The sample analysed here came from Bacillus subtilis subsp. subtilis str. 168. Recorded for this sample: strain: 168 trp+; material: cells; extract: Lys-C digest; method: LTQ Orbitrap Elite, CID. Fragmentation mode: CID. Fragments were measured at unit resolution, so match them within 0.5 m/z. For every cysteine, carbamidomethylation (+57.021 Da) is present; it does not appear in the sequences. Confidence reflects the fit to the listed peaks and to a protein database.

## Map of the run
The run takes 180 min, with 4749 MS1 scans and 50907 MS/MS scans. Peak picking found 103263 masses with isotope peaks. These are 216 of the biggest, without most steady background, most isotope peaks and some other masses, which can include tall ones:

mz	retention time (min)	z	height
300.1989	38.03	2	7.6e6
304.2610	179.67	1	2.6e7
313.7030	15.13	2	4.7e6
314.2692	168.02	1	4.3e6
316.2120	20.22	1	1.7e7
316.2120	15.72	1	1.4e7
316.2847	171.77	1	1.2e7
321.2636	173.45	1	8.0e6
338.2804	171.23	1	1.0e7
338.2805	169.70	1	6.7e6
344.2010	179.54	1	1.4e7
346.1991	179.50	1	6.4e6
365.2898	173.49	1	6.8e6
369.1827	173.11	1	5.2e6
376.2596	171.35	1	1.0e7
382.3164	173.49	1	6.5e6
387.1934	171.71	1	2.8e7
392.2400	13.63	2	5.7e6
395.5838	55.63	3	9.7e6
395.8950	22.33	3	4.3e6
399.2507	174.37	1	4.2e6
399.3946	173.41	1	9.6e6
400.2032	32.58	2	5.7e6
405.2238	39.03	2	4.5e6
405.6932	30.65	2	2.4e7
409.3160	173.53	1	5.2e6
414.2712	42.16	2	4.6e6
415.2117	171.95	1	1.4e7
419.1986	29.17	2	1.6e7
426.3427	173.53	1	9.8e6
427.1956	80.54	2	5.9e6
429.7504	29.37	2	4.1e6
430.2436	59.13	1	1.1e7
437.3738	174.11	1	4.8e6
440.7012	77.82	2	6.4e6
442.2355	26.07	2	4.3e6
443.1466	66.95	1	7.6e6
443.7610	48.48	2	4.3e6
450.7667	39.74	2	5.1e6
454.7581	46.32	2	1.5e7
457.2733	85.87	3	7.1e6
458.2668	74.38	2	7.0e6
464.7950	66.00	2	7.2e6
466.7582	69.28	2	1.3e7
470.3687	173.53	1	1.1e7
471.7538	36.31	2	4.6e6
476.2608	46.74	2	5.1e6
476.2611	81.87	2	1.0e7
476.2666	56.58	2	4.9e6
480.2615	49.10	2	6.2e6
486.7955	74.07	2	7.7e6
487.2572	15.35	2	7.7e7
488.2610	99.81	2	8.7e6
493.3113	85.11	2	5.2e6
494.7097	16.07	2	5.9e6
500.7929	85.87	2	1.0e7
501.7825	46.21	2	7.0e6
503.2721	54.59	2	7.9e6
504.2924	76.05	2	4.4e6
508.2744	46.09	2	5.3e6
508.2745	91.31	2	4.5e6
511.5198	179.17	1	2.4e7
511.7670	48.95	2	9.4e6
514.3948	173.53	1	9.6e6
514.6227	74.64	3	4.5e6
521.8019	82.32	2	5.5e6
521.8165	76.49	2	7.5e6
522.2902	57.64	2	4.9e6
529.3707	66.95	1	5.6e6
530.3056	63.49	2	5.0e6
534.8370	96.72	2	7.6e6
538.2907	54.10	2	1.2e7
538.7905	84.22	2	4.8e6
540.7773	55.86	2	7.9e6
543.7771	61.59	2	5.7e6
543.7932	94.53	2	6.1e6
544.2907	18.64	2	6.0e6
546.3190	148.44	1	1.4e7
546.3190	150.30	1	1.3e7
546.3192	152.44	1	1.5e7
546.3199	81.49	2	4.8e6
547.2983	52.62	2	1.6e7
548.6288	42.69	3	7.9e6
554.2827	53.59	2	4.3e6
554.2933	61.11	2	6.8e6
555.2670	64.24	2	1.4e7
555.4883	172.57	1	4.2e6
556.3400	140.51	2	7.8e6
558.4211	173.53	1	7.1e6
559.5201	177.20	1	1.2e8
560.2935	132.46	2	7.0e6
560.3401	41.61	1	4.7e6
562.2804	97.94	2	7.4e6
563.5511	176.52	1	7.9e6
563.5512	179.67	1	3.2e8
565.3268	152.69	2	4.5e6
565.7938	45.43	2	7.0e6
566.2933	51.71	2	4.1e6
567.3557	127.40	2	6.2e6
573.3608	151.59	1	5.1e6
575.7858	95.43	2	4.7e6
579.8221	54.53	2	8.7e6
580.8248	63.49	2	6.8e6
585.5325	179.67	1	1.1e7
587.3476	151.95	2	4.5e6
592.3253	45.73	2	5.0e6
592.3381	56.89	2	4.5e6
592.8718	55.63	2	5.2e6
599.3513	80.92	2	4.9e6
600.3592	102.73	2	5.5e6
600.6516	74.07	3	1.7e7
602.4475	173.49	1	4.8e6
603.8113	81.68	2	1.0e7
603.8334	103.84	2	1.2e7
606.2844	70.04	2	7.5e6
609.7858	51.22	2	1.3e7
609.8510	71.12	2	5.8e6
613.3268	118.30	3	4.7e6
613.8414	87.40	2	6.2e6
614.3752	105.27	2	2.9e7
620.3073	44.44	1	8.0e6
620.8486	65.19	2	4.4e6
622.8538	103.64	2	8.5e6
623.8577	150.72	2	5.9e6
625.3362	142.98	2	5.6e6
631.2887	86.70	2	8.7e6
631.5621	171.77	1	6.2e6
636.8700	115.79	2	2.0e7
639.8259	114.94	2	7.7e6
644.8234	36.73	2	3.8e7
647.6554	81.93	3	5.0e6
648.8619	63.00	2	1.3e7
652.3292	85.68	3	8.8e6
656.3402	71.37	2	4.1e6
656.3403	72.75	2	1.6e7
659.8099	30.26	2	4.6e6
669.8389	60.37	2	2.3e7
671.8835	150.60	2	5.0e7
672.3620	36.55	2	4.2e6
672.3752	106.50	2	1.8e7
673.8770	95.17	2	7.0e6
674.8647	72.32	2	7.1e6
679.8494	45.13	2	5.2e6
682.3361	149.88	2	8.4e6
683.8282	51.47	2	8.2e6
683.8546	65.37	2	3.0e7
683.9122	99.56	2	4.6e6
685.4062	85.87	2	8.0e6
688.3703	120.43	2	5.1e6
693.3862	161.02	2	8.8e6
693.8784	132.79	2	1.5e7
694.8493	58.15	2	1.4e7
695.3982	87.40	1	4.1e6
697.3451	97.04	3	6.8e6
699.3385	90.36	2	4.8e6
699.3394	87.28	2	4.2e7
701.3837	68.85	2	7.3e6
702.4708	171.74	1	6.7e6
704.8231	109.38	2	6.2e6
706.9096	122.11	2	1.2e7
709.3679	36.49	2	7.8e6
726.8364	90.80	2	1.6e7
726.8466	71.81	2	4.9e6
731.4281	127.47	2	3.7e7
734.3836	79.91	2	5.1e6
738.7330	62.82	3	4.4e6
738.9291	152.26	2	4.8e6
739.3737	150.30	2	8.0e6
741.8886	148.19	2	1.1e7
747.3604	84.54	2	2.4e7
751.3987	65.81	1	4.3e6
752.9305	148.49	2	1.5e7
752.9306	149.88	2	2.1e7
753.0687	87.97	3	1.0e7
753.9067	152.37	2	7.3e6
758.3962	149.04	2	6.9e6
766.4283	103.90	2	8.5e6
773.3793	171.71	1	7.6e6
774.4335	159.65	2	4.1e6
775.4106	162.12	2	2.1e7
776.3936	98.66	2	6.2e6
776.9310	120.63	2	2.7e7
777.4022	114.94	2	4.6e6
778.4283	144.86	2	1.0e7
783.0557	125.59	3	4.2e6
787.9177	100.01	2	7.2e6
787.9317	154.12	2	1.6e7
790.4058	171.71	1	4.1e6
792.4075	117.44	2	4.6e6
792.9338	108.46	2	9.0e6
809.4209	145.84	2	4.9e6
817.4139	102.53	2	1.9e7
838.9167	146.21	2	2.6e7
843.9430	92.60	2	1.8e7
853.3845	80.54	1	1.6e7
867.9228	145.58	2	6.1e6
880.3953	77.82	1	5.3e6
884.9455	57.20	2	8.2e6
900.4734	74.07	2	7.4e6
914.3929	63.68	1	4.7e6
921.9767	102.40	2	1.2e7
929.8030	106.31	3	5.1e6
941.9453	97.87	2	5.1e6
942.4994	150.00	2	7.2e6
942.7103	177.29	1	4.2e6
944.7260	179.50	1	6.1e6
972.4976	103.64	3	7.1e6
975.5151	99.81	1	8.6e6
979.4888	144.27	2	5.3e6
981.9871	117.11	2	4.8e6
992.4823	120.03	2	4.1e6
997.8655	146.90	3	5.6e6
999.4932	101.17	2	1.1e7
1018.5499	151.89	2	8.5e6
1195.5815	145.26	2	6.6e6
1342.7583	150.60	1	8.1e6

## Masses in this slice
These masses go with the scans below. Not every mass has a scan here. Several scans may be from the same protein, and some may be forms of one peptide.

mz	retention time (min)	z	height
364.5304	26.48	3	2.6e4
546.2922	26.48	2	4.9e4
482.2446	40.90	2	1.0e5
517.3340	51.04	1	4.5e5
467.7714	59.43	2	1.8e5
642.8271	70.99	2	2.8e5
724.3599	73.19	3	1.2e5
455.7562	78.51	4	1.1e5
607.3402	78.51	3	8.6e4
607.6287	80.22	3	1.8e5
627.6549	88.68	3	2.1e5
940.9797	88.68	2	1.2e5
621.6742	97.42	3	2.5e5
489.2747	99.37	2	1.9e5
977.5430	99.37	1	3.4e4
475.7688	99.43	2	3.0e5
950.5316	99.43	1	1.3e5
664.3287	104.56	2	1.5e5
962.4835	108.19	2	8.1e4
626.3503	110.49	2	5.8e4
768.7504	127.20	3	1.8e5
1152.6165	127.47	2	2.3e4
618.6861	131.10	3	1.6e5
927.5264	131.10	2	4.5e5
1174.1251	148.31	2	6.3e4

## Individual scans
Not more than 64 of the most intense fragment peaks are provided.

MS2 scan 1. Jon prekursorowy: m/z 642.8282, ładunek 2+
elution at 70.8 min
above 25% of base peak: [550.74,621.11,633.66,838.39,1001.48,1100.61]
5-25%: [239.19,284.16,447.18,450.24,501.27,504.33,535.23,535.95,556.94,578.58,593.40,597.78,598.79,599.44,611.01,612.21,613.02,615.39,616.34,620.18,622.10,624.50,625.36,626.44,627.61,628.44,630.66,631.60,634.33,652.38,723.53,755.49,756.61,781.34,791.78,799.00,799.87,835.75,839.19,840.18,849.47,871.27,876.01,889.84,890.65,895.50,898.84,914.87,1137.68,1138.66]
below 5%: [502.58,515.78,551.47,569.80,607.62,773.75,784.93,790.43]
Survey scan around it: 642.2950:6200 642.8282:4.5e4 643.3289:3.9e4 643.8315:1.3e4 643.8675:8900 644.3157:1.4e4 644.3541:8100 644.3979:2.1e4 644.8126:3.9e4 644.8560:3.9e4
Peak labels: {"450.24": "y4", "652.38": "y6 +SD", "781.34": "y7 +E", "838.39": "y8 +G", "1001.48": "y9 +Y", "501.27": "y9++", "1100.61": "y10 +V", "550.74": "y10++", "284.16": "b3 +ALV", "447.18": "b4 +Y", "504.33": "b5 +G", "1138.66": "b11", "615.39": "b6-H2O", "633.66": "prec-H2O++", "839.19": "y8 iso1"}
Proposed sequence: ALVYGESDGFVK
Confidence in the match: 99%
Next best: none found

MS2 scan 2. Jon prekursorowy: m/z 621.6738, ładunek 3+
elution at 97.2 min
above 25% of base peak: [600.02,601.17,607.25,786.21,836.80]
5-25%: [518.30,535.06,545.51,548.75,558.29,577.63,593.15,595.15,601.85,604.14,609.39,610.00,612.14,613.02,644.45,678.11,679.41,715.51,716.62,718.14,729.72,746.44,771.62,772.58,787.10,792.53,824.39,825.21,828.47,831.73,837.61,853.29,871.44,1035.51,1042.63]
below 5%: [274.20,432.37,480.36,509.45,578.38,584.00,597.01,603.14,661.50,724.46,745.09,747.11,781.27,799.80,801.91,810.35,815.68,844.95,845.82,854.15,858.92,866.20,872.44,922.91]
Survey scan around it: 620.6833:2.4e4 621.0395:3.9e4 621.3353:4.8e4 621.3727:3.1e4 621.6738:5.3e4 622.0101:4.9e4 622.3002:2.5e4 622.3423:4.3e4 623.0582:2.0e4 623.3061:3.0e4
Peak labels: {"432.37": "y3 +ERK", "545.51": "y4 +L", "644.45": "y5 +V", "715.51": "y6 +A", "828.47": "y7 +L", "678.11": "y12++", "746.44": "y13++ +H", "679.41": "b6", "792.53": "b7 +I", "1035.51": "b9 +NE", "518.30": "b9++"}
Proposed sequence: [Carbamyl]-AEQHGIINELAVLERK
Confidence in the match: 75%
Next best: anything else, 25%

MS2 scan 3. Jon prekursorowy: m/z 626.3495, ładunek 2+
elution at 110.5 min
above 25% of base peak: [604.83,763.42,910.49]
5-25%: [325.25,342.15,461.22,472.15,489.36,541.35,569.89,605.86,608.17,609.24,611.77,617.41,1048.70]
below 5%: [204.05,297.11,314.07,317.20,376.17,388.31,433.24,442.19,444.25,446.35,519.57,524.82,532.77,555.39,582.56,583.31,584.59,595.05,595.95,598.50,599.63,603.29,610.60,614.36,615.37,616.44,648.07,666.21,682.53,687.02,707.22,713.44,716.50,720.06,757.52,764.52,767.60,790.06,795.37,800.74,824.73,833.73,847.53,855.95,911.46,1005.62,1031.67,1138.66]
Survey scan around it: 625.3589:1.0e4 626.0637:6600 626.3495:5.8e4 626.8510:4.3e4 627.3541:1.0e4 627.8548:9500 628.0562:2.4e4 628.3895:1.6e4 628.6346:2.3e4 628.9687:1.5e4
Peak labels: {"317.20": "y3 +IGK", "388.31": "y4 +A", "763.42": "y7 +PFM", "910.49": "y8 +F", "541.35": "y9++ +K[Carbamyl]", "1138.66": "y10 +G", "342.15": "b3 +IGK[Carbamyl]", "489.36": "b4 +F", "1048.70": "b9", "325.25": "b3-NH3", "716.50": "b6-NH3", "847.53": "b7-NH3", "461.22": "a4", "617.41": "prec-H2O++", "764.52": "y7 iso1", "911.46": "y8 iso1"}
Proposed sequence: IGK[Carbamyl]FPFMAIGK
Confidence in the match: 90%
Next best: none found

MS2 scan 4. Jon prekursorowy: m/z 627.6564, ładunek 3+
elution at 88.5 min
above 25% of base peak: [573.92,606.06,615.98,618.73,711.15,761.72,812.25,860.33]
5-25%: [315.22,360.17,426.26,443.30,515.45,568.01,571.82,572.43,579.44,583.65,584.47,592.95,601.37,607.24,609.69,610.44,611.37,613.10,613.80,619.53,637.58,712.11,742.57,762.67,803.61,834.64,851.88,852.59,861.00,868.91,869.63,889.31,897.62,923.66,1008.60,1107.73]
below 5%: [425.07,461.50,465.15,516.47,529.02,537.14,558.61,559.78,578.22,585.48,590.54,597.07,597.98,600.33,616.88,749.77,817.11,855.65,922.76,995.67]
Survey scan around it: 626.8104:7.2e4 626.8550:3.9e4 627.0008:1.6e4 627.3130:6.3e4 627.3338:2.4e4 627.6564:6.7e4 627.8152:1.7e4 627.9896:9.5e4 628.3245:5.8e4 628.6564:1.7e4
Peak labels: {"515.45": "y9++", "571.82": "y10++ +I", "637.58": "y11++ +M", "711.15": "y12++ +F", "812.25": "y14++ +TT", "868.91": "y15++ +N", "897.62": "y16++ +G", "852.59": "b8", "1008.60": "b10 +GV", "443.30": "b5-H2O", "761.72": "y13++ or b14++"}
Proposed sequence: SGNTTFMIGVEDIRVNK
Confidence in the match: 99%
Next best: none found

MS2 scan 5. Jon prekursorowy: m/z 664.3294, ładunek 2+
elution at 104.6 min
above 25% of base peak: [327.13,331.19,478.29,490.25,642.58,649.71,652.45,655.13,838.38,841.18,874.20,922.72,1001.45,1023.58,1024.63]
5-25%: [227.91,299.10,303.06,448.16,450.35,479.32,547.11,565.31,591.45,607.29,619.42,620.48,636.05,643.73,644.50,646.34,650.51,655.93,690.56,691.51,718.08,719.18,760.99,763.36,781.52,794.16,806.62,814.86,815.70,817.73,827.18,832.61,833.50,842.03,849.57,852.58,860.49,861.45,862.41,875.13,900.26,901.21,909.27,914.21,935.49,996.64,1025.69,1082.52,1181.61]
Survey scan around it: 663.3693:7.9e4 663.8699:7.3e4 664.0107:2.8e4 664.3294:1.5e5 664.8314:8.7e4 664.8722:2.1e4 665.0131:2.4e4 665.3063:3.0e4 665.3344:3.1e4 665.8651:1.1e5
Compared with scan 1, this peptide measures about 43.00 Da heavier. The peaks in common include that scan's y4, y6, y8 and y9. Shifted by that mass: that scan's b3 to 327.13, b4 to 490.25, b11 to 1181.61.
Peak labels: {"450.35": "y4", "565.31": "y5 +D", "652.45": "y6 +S", "838.38": "y8 +GE", "1001.45": "y9 +Y", "607.29": "y11++ +LV", "327.13": "b3 +[Carbamyl]-ALV", "490.25": "b4 +Y", "763.36": "b7 +GES", "935.49": "b9 +DG", "1082.52": "b10 +F", "1181.61": "b11 +V", "655.13": "prec-H2O++"}
Proposed sequence: [Carbamyl]-ALVYGESDGFVK
Confidence in the match: 85%
Next best: anything else, 15%

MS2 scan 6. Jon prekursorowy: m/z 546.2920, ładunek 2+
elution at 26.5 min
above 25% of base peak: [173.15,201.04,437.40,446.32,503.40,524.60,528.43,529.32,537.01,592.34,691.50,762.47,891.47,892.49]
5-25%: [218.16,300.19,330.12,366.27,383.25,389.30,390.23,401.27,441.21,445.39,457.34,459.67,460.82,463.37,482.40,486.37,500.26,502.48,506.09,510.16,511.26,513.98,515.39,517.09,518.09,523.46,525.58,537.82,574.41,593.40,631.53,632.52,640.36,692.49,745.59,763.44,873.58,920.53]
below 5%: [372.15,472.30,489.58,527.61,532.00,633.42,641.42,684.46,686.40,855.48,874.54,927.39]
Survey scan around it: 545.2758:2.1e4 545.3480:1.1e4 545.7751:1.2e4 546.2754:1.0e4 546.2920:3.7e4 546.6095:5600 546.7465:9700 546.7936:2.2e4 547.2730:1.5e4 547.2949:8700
Peak labels: {"463.37": "y4", "592.34": "y5 +E", "691.50": "y6 +V", "762.47": "y7 +A", "891.47": "y8 +E", "201.04": "b2 +SI", "330.12": "b3 +E", "401.27": "b4 +A", "500.26": "b5 +V", "686.40": "b7 +EG", "389.30": "y3-NH3", "445.39": "y4-H2O", "574.41": "y5-H2O", "873.58": "y8-H2O", "383.25": "b4-H2O", "482.40": "b5-H2O", "173.15": "a2", "472.30": "a5", "446.32": "y8++ or y4-NH3", "537.01": "prec-H2O++", "593.40": "y5 iso1", "692.49": "y6 iso1", "763.44": "y7 iso1", "892.49": "y8 iso1"}
Proposed sequence: SIEAVEGMKK
Confidence in the match: 99%
Next best: none found

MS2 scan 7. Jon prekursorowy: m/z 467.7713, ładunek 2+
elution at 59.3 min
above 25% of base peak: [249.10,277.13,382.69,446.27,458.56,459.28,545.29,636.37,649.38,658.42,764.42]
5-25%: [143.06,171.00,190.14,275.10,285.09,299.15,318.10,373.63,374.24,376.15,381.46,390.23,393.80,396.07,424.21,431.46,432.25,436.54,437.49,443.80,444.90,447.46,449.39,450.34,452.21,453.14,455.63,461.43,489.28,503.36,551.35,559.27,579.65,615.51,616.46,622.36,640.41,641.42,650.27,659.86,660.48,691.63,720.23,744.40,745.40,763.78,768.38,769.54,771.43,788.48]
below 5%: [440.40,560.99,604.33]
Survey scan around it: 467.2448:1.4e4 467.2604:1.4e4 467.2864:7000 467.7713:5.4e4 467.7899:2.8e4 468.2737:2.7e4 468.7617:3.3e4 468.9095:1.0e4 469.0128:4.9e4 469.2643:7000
Peak labels: {"275.10": "y3 +GAK", "376.15": "y4 +T", "489.28": "y5 +I", "636.37": "y6 +F", "764.42": "y7 +Q", "382.69": "y7++", "171.00": "b2 +GI", "299.15": "b3 +Q", "446.27": "b4 +F", "559.27": "b5 +I", "660.48": "b6 +T", "788.48": "b8 +GA", "771.43": "b8-NH3", "143.06": "a2", "458.56": "prec-H2O++", "447.46": "b4 iso1"}
Proposed sequence: GIQFITGAK
Confidence in the match: 99%
Next best: none found

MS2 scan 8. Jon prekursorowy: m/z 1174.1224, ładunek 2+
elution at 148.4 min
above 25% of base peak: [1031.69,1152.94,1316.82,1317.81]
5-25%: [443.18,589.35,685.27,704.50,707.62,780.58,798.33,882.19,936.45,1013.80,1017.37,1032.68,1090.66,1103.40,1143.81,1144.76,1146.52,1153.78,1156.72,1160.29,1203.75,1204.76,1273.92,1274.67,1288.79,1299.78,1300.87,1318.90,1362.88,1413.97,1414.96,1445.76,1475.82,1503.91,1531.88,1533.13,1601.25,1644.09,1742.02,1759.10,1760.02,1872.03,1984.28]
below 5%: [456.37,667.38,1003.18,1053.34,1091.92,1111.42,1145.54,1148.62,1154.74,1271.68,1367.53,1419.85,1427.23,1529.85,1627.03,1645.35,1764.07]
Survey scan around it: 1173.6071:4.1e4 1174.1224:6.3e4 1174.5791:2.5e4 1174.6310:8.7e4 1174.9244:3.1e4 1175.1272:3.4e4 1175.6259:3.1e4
Peak labels: {"589.35": "y5", "704.50": "y6 +D", "1031.69": "y9 +PTE", "1144.76": "y10 +L", "882.19": "y15++", "1003.18": "y17++ +IE", "1103.40": "y19++ +TV", "456.37": "b4", "1090.66": "b9", "1203.75": "b10 +I", "1316.82": "b11 +L", "1644.09": "b14 +PTE", "1759.10": "b15 +D", "1872.03": "b16 +L", "1299.78": "b11-NH3", "1627.03": "b14-NH3", "1742.02": "b15-NH3", "1288.79": "a11", "1413.97": "y12 or b12", "1032.68": "y9 iso1", "1204.76": "b10 iso1", "1300.87": "b11-NH3 iso1", "1317.81": "b11 iso1", "1760.02": "b15 iso1"}
Proposed sequence: [Carbamyl]-VTVIEYADRILPTEDLEISK
Confidence in the match: 85%
Next best: anything else, 15%

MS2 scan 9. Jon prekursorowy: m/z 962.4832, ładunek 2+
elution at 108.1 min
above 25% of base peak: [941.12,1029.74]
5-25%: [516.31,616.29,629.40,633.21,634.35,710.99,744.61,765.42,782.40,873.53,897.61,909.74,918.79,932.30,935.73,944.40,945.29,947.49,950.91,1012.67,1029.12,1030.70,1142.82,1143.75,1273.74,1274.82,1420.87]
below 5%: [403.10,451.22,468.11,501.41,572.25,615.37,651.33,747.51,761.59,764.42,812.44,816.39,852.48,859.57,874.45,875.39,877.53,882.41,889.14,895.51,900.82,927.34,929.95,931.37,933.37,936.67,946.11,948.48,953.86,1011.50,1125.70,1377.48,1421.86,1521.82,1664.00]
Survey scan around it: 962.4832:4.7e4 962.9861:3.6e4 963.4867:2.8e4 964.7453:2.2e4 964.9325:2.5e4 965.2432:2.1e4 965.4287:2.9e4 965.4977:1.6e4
Relative to scan 4, this peptide measures about 43.00 Da heavier. Shared peaks include that scan's y12++ and y16++. Shifted by that mass: scan 4's b8 to 895.51.
Peak labels: {"516.31": "y4", "629.40": "y5 +I", "744.61": "y6 +D", "873.53": "y7 +E", "1029.74": "y9 +GV", "1142.82": "y10 +I", "1273.74": "y11 +M", "1420.87": "y12 +F", "710.99": "y12++", "1521.82": "y13 +T", "761.59": "y13++", "897.61": "y16++ +GNT", "403.10": "b4", "651.33": "b6 +TF", "782.40": "b7 +M", "895.51": "b8 +I", "1664.00": "b15", "1011.50": "y9-H2O", "1012.67": "y9-NH3", "1125.70": "y10-NH3", "633.21": "b6-H2O", "764.42": "b7-H2O", "765.42": "b7-NH3", "877.53": "b8-H2O", "874.45": "y7 iso1", "1030.70": "y9 iso1", "1143.75": "y10 iso1", "1274.82": "y11 iso1", "1421.86": "y12 iso1"}
Proposed sequence: [Carbamyl]-SGNTTFMIGVEDIRVNK
Confidence in the match: 75%
Next best: anything else, 25%

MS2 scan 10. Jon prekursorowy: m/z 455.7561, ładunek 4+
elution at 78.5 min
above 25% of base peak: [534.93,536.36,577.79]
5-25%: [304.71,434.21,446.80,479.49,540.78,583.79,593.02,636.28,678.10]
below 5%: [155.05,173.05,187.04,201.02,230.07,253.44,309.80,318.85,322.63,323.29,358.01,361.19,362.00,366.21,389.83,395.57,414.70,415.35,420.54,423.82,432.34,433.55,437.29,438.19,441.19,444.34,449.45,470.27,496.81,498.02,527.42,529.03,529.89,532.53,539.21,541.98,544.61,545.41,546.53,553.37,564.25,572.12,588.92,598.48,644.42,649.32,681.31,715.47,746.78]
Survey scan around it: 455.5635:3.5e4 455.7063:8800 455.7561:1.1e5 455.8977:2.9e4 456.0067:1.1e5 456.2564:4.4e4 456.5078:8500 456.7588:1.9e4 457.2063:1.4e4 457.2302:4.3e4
Peak labels: {"545.41": "y4", "644.42": "y5 +V", "479.49": "y8++ +ELA", "536.36": "y9++ +N", "593.02": "y10++ +I", "678.10": "y12++ +GI", "540.78": "y14+++ +QH", "201.02": "b2 +AE", "636.28": "b6", "496.81": "b9++ +INE", "553.37": "b10++ +L", "588.92": "b11++ +A", "534.93": "y14-H2O+++", "577.79": "y15-H2O+++", "173.05": "a2", "583.79": "y15+++ or y10-H2O++", "546.53": "y4 iso1"}
Proposed sequence: AEQHGIINELAVLERK
Confidence in the match: 99%
Next best: none found

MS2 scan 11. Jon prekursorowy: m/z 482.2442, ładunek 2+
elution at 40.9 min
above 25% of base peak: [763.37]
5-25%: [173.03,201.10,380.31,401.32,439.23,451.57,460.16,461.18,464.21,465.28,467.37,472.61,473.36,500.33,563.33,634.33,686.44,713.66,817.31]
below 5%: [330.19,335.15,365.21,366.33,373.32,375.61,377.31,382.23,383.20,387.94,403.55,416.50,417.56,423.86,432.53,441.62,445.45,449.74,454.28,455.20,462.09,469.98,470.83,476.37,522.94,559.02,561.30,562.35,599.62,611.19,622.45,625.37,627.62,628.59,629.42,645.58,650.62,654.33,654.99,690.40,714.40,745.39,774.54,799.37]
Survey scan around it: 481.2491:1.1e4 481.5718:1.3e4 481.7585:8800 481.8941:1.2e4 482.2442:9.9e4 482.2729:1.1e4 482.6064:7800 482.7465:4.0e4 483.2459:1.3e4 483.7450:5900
Compared with scan 6, the neutral mass is about 128.10 Da lighter. The peaks in common include scan 6's b2, b3 and b5. Shifted by that mass: scan 6's y4 to 335.15 (y3 here), y5 to 464.21 (y4 here), y6 to 563.33 (y5 here), y7 to 634.33 (y6 here), y8 to 763.37 (y7 here).
Peak labels: {"335.15": "y3 +GMK", "464.21": "y4 +E", "563.33": "y5 +V", "634.33": "y6 +A", "763.37": "y7 +E", "201.10": "b2 +SI", "330.19": "b3 +E", "500.33": "b5 +AV", "817.31": "b8 +EGM", "745.39": "y7-H2O", "799.37": "b8-H2O", "173.03": "a2", "473.36": "prec-H2O++", "465.28": "y4 iso1"}
Proposed sequence: SIEAVEGMK
Confidence in the match: 99%
Next best: none found

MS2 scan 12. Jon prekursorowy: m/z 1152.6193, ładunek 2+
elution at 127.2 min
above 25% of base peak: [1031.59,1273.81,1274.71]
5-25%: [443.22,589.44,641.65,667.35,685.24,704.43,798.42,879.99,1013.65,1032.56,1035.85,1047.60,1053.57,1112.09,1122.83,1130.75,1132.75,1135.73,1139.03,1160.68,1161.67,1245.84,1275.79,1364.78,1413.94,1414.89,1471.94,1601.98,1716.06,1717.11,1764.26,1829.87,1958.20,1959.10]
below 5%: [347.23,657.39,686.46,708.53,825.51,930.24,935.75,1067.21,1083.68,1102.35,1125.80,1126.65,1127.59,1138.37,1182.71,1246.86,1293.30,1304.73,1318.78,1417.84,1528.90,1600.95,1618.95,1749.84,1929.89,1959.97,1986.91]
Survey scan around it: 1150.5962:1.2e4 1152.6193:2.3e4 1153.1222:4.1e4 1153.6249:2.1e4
Compared with scan 8, this peptide measures about 43.01 Da lighter. The peaks in common include scan 8's y5, y6 and y9. Shifted by that mass: that scan's b9 to 1047.60, b10 to 1160.68, b11 to 1273.81, b14 to 1600.95, b15 to 1716.06.
Peak labels: {"347.23": "y3 +ISK", "589.44": "y5 +LE", "704.43": "y6 +D", "1031.59": "y9 +PTE", "1413.94": "y12 +RIL", "1528.90": "y13 +D", "1047.60": "b9", "1160.68": "b10 +I", "1273.81": "b11 +L", "1471.94": "b13 +PT", "1600.95": "b14 +E", "1716.06": "b15 +D", "1958.20": "b17 +LE", "1013.65": "y9-H2O", "1132.75": "a10", "1245.84": "a11", "1032.56": "y9 iso1", "1161.67": "b10 iso1", "1274.71": "b11 iso1", "1414.89": "y12 iso1", "1717.11": "b15 iso1", "1959.10": "b17 iso1"}
Proposed sequence: VTVIEYADRILPTEDLEISK
Confidence in the match: 99%
Next best: none found

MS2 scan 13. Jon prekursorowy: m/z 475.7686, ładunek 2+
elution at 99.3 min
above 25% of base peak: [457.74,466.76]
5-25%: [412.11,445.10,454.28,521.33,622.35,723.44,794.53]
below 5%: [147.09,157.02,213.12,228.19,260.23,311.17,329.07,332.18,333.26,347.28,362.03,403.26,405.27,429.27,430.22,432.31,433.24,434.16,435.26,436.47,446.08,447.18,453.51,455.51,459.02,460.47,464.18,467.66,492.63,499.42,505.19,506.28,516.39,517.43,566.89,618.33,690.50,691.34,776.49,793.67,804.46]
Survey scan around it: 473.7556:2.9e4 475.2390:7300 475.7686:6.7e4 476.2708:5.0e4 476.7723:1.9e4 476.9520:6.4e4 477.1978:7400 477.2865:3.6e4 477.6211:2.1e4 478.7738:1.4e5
Peak labels: {"464.18": "y4", "521.33": "y5 +G", "622.35": "y6 +T", "723.44": "y7 +T", "794.53": "y8 +A", "157.02": "b1 +[Carbamyl]-L", "228.19": "b2 +A", "329.07": "b3 +T", "430.22": "b4 +T", "804.46": "b8", "412.11": "b4-H2O", "466.76": "prec-H2O++"}
Proposed sequence: [Carbamyl]-LATTGGFLK
Confidence in the match: 90%
Next best: none found

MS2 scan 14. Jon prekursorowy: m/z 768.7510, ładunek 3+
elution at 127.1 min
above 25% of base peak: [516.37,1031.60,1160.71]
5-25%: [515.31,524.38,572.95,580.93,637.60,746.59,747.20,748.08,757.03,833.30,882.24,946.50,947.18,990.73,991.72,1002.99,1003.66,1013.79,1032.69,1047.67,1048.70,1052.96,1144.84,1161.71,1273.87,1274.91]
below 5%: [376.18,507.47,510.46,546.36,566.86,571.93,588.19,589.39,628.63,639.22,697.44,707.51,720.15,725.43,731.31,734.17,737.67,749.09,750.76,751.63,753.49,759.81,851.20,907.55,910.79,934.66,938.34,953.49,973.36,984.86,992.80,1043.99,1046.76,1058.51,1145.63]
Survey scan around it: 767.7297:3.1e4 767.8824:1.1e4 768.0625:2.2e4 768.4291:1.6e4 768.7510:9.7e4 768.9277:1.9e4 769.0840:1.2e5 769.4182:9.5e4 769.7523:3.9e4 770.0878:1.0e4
The same neutral mass as scan 12, in a different charge state and at about the same time. The peaks in common include scan 12's b9, b10, b11 and y9.
Peak labels: {"934.66": "y8", "1031.60": "y9 +P", "516.37": "y9++", "1144.84": "y10 +L", "572.95": "y10++", "707.51": "y12++ +RI", "882.24": "y15++ +YAD", "946.50": "y16++ +E", "1052.96": "y18++ +VI", "1047.67": "b9", "1160.71": "b10 +I", "580.93": "b10++", "1273.87": "b11 +L", "637.60": "b11++", "524.38": "b5-H2O or b9++", "1032.69": "y9 iso1", "1048.70": "b9 iso1", "1161.71": "b10 iso1", "1274.91": "b11 iso1"}
Proposed sequence: VTVIEYADRILPTEDLEISK
Confidence in the match: 99%
Next best: none found

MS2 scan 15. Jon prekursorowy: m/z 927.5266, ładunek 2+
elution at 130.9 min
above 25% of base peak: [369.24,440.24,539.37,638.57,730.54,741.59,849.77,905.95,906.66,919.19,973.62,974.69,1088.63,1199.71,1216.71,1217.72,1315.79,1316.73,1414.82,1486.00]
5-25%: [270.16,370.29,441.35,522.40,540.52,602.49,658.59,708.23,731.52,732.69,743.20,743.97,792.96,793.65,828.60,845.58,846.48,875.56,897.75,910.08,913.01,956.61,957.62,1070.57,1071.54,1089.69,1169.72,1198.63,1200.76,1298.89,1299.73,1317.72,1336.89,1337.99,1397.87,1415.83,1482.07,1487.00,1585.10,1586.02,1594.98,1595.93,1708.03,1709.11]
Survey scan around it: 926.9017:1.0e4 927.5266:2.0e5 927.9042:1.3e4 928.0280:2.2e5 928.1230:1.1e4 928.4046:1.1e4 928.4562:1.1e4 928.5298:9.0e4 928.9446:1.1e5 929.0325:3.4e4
Peak labels: {"730.54": "y6", "845.58": "y7 +D", "973.62": "y8 +Q", "1088.63": "y9 +D", "1216.71": "y10 +Q", "1315.79": "y11 +V", "658.59": "y11++", "1414.82": "y12 +V", "708.23": "y12++", "1486.00": "y13 +A", "792.96": "y14++ +V", "849.77": "y15++ +I", "270.16": "b2 +[Carbamyl]-LI", "369.24": "b3 +V", "440.24": "b4 +A", "539.37": "b5 +V", "638.57": "b6 +V", "1482.07": "b13", "741.59": "b13++", "1594.98": "b14 +L", "1708.03": "b15 +L", "828.60": "y7-NH3", "956.61": "y8-NH3", "1070.57": "y9-H2O", "1071.54": "y9-NH3", "1198.63": "y10-H2O", "1199.71": "y10-NH3", "1397.87": "y12-NH3", "522.40": "b5-NH3", "370.29": "b3 iso1", "441.35": "b4 iso1", "540.52": "b5 iso1", "731.52": "y6 iso1", "846.48": "y7 iso1", "974.69": "y8 iso1", "1089.69": "y9 iso1", "1200.76": "y10-NH3 iso1", "1217.72": "y10 iso1", "1316.73": "y11 iso1", "1415.83": "y12 iso1", "1487.00": "y13 iso1", "1595.93": "b14 iso1", "1709.11": "b15 iso1"}
Proposed sequence: [Carbamyl]-LIVAVVQDQDSNRLLK
Confidence in the match: 85%
Next best: anything else, 15%

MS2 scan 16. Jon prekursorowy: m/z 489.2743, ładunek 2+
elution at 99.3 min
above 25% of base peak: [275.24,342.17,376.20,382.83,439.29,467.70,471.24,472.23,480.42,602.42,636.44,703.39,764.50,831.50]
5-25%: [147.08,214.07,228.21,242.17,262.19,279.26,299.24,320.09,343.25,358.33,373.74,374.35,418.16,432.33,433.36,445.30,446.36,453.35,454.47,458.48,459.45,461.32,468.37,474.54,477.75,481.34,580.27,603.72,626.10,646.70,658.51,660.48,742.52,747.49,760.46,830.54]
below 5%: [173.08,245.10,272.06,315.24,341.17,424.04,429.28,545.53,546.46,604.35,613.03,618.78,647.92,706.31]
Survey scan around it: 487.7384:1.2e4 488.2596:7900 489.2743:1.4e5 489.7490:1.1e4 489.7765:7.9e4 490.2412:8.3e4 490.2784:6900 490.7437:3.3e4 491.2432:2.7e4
Relative to scan 7, the neutral mass is about 43.01 Da heavier. Recurring here: that scan's y3, y4, y6, y7 and y7++. Shifted by that mass: scan 7's b2 to 214.07, b3 to 342.17, b5 to 602.42, b6 to 703.39, b8 to 831.50.
Peak labels: {"147.08": "y1 +K", "275.24": "y3 +GA", "376.20": "y4 +T", "636.44": "y6 +FI", "764.50": "y7 +Q", "382.83": "y7++", "439.29": "y8++ +I", "214.07": "b2 +[Carbamyl]-GI", "342.17": "b3 +Q", "602.42": "b5 +FI", "703.39": "b6 +T", "760.46": "b7 +G", "831.50": "b8 +A", "358.33": "y4-H2O", "747.49": "y7-NH3", "471.24": "b4-H2O", "472.23": "b4-NH3", "742.52": "b7-H2O", "461.32": "a4", "480.42": "prec-H2O++"}
Proposed sequence: [Carbamyl]-GIQFITGAK
Confidence in the match: 90%
Next best: none found

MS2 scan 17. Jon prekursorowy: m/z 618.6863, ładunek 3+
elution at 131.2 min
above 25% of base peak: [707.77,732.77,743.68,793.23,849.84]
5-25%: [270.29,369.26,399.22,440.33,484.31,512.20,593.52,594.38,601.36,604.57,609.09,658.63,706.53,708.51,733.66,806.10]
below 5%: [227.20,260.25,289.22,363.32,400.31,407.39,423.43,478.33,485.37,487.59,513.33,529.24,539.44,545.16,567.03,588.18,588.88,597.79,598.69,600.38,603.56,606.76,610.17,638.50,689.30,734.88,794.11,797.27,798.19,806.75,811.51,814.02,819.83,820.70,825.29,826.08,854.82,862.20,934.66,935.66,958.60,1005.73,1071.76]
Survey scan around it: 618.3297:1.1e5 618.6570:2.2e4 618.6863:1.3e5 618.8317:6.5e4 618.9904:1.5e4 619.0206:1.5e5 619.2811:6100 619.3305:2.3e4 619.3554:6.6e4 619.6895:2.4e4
Same neutral mass as scan 15, in a different charge state and at about the same time. Recurring here: scan 15's b3, b4, b5, b6, y11++, y12++, y14++ and y15++.
Peak labels: {"260.25": "y2 +LK", "609.09": "y10++", "658.63": "y11++ +V", "707.77": "y12++ +V", "743.68": "y13++ +A", "793.23": "y14++ +V", "849.84": "y15++ +I", "270.29": "b2 +[Carbamyl]-LI", "369.26": "b3 +V", "440.33": "b4 +A", "539.44": "b5 +V", "638.50": "b6 +V"}
Proposed sequence: [Carbamyl]-LIVAVVQDQDSNRLLK
Confidence in the match: 85%
Next best: anything else, 15%

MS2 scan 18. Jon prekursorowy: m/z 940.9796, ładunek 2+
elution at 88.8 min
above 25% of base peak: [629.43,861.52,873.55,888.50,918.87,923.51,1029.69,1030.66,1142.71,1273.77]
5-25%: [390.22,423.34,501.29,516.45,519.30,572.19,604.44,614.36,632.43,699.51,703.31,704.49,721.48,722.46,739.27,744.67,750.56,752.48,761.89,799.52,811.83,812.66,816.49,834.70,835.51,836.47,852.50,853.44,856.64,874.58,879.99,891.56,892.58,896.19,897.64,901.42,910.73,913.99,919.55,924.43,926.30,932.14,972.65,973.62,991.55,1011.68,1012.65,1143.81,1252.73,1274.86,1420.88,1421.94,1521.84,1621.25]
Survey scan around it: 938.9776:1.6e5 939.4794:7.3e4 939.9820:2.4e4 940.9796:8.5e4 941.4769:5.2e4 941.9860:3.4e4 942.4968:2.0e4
Same neutral mass as scan 4, in a different charge state and at about the same time. The peaks in common include that scan's b8, y10++ and y16++.
Peak labels: {"516.45": "y4", "629.43": "y5 +I", "744.67": "y6 +D", "873.55": "y7 +E", "972.65": "y8 +V", "1029.69": "y9 +G", "1142.71": "y10 +I", "572.19": "y10++", "1273.77": "y11 +M", "1420.88": "y12 +F", "897.64": "y16++", "739.27": "b7", "852.50": "b8 +I", "1252.73": "b12", "856.64": "y7-NH3", "1011.68": "y9-H2O", "1012.65": "y9-NH3", "721.48": "b7-H2O", "722.46": "b7-NH3", "835.51": "b8-NH3", "891.56": "b9-H2O", "991.55": "b10-NH3", "1521.84": "b14 or y13", "932.14": "prec-H2O++", "836.47": "b8-NH3 iso1", "853.44": "b8 iso1", "874.58": "y7 iso1", "973.62": "y8 iso1", "1030.66": "y9 iso1", "1143.81": "y10 iso1", "1274.86": "y11 iso1", "1421.94": "y12 iso1"}
Proposed sequence: SGNTTFMIGVEDIRVNK
Confidence in the match: 99%
Next best: none found

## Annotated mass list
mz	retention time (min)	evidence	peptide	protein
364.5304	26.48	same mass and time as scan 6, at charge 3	SIEAVEGMKK	dctA
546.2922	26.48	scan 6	SIEAVEGMKK	dctA
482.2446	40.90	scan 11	SIEAVEGMK	dctA
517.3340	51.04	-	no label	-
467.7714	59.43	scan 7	GIQFITGAK	bfmBC
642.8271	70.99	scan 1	ALVYGESDGFVK	bfmBC
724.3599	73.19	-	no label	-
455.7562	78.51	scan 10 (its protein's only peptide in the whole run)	AEQHGIINELAVLERK	yfhH (rests on one peptide)
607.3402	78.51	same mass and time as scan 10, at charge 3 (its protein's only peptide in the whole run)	AEQHGIINELAVLERK	yfhH (rests on one peptide)
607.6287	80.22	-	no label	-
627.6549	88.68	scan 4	SGNTTFMIGVEDIRVNK	darA
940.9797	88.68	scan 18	SGNTTFMIGVEDIRVNK	darA
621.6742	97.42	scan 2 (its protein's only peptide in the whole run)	[Carbamyl]-AEQHGIINELAVLERK (uncertain)	yfhH, if the peptide is right (rests on one peptide)
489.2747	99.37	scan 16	[Carbamyl]-GIQFITGAK	bfmBC
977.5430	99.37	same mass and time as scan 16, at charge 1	[Carbamyl]-GIQFITGAK	bfmBC
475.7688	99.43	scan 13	[Carbamyl]-LATTGGFLK	darA
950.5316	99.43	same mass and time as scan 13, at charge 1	[Carbamyl]-LATTGGFLK	darA
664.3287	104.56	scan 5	[Carbamyl]-ALVYGESDGFVK	bfmBC
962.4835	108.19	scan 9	[Carbamyl]-SGNTTFMIGVEDIRVNK (uncertain)	darA, if the peptide is right
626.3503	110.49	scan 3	IGK[Carbamyl]FPFMAIGK	bfmBC
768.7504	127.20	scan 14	VTVIEYADRILPTEDLEISK	bfmBC
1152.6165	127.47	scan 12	VTVIEYADRILPTEDLEISK	bfmBC
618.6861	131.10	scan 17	[Carbamyl]-LIVAVVQDQDSNRLLK	darA
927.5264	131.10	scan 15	[Carbamyl]-LIVAVVQDQDSNRLLK	darA
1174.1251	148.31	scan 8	[Carbamyl]-VTVIEYADRILPTEDLEISK	bfmBC

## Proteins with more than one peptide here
- Scans 1, 3, 5, 7, 8, 12, 14 and 16: 4 peptides of Dihydrolipoyl dehydrogenase (bfmBC, P54533). These scans cover residues 207-226, 236-244 and 384-406 of its 474 residues.
- Scans 4, 13, 15, 17 and 18: 3 peptides of Cyclic di-AMP receptor A (darA, P37538). These scans cover residues 3-18 and 30-55 of its 109 residues. Scan 9 may belong here too.
- Scans 6 and 11: 2 peptides of C4-dicarboxylate transport protein (dctA, P96603). These scans cover residues 407-416 of its 421 residues.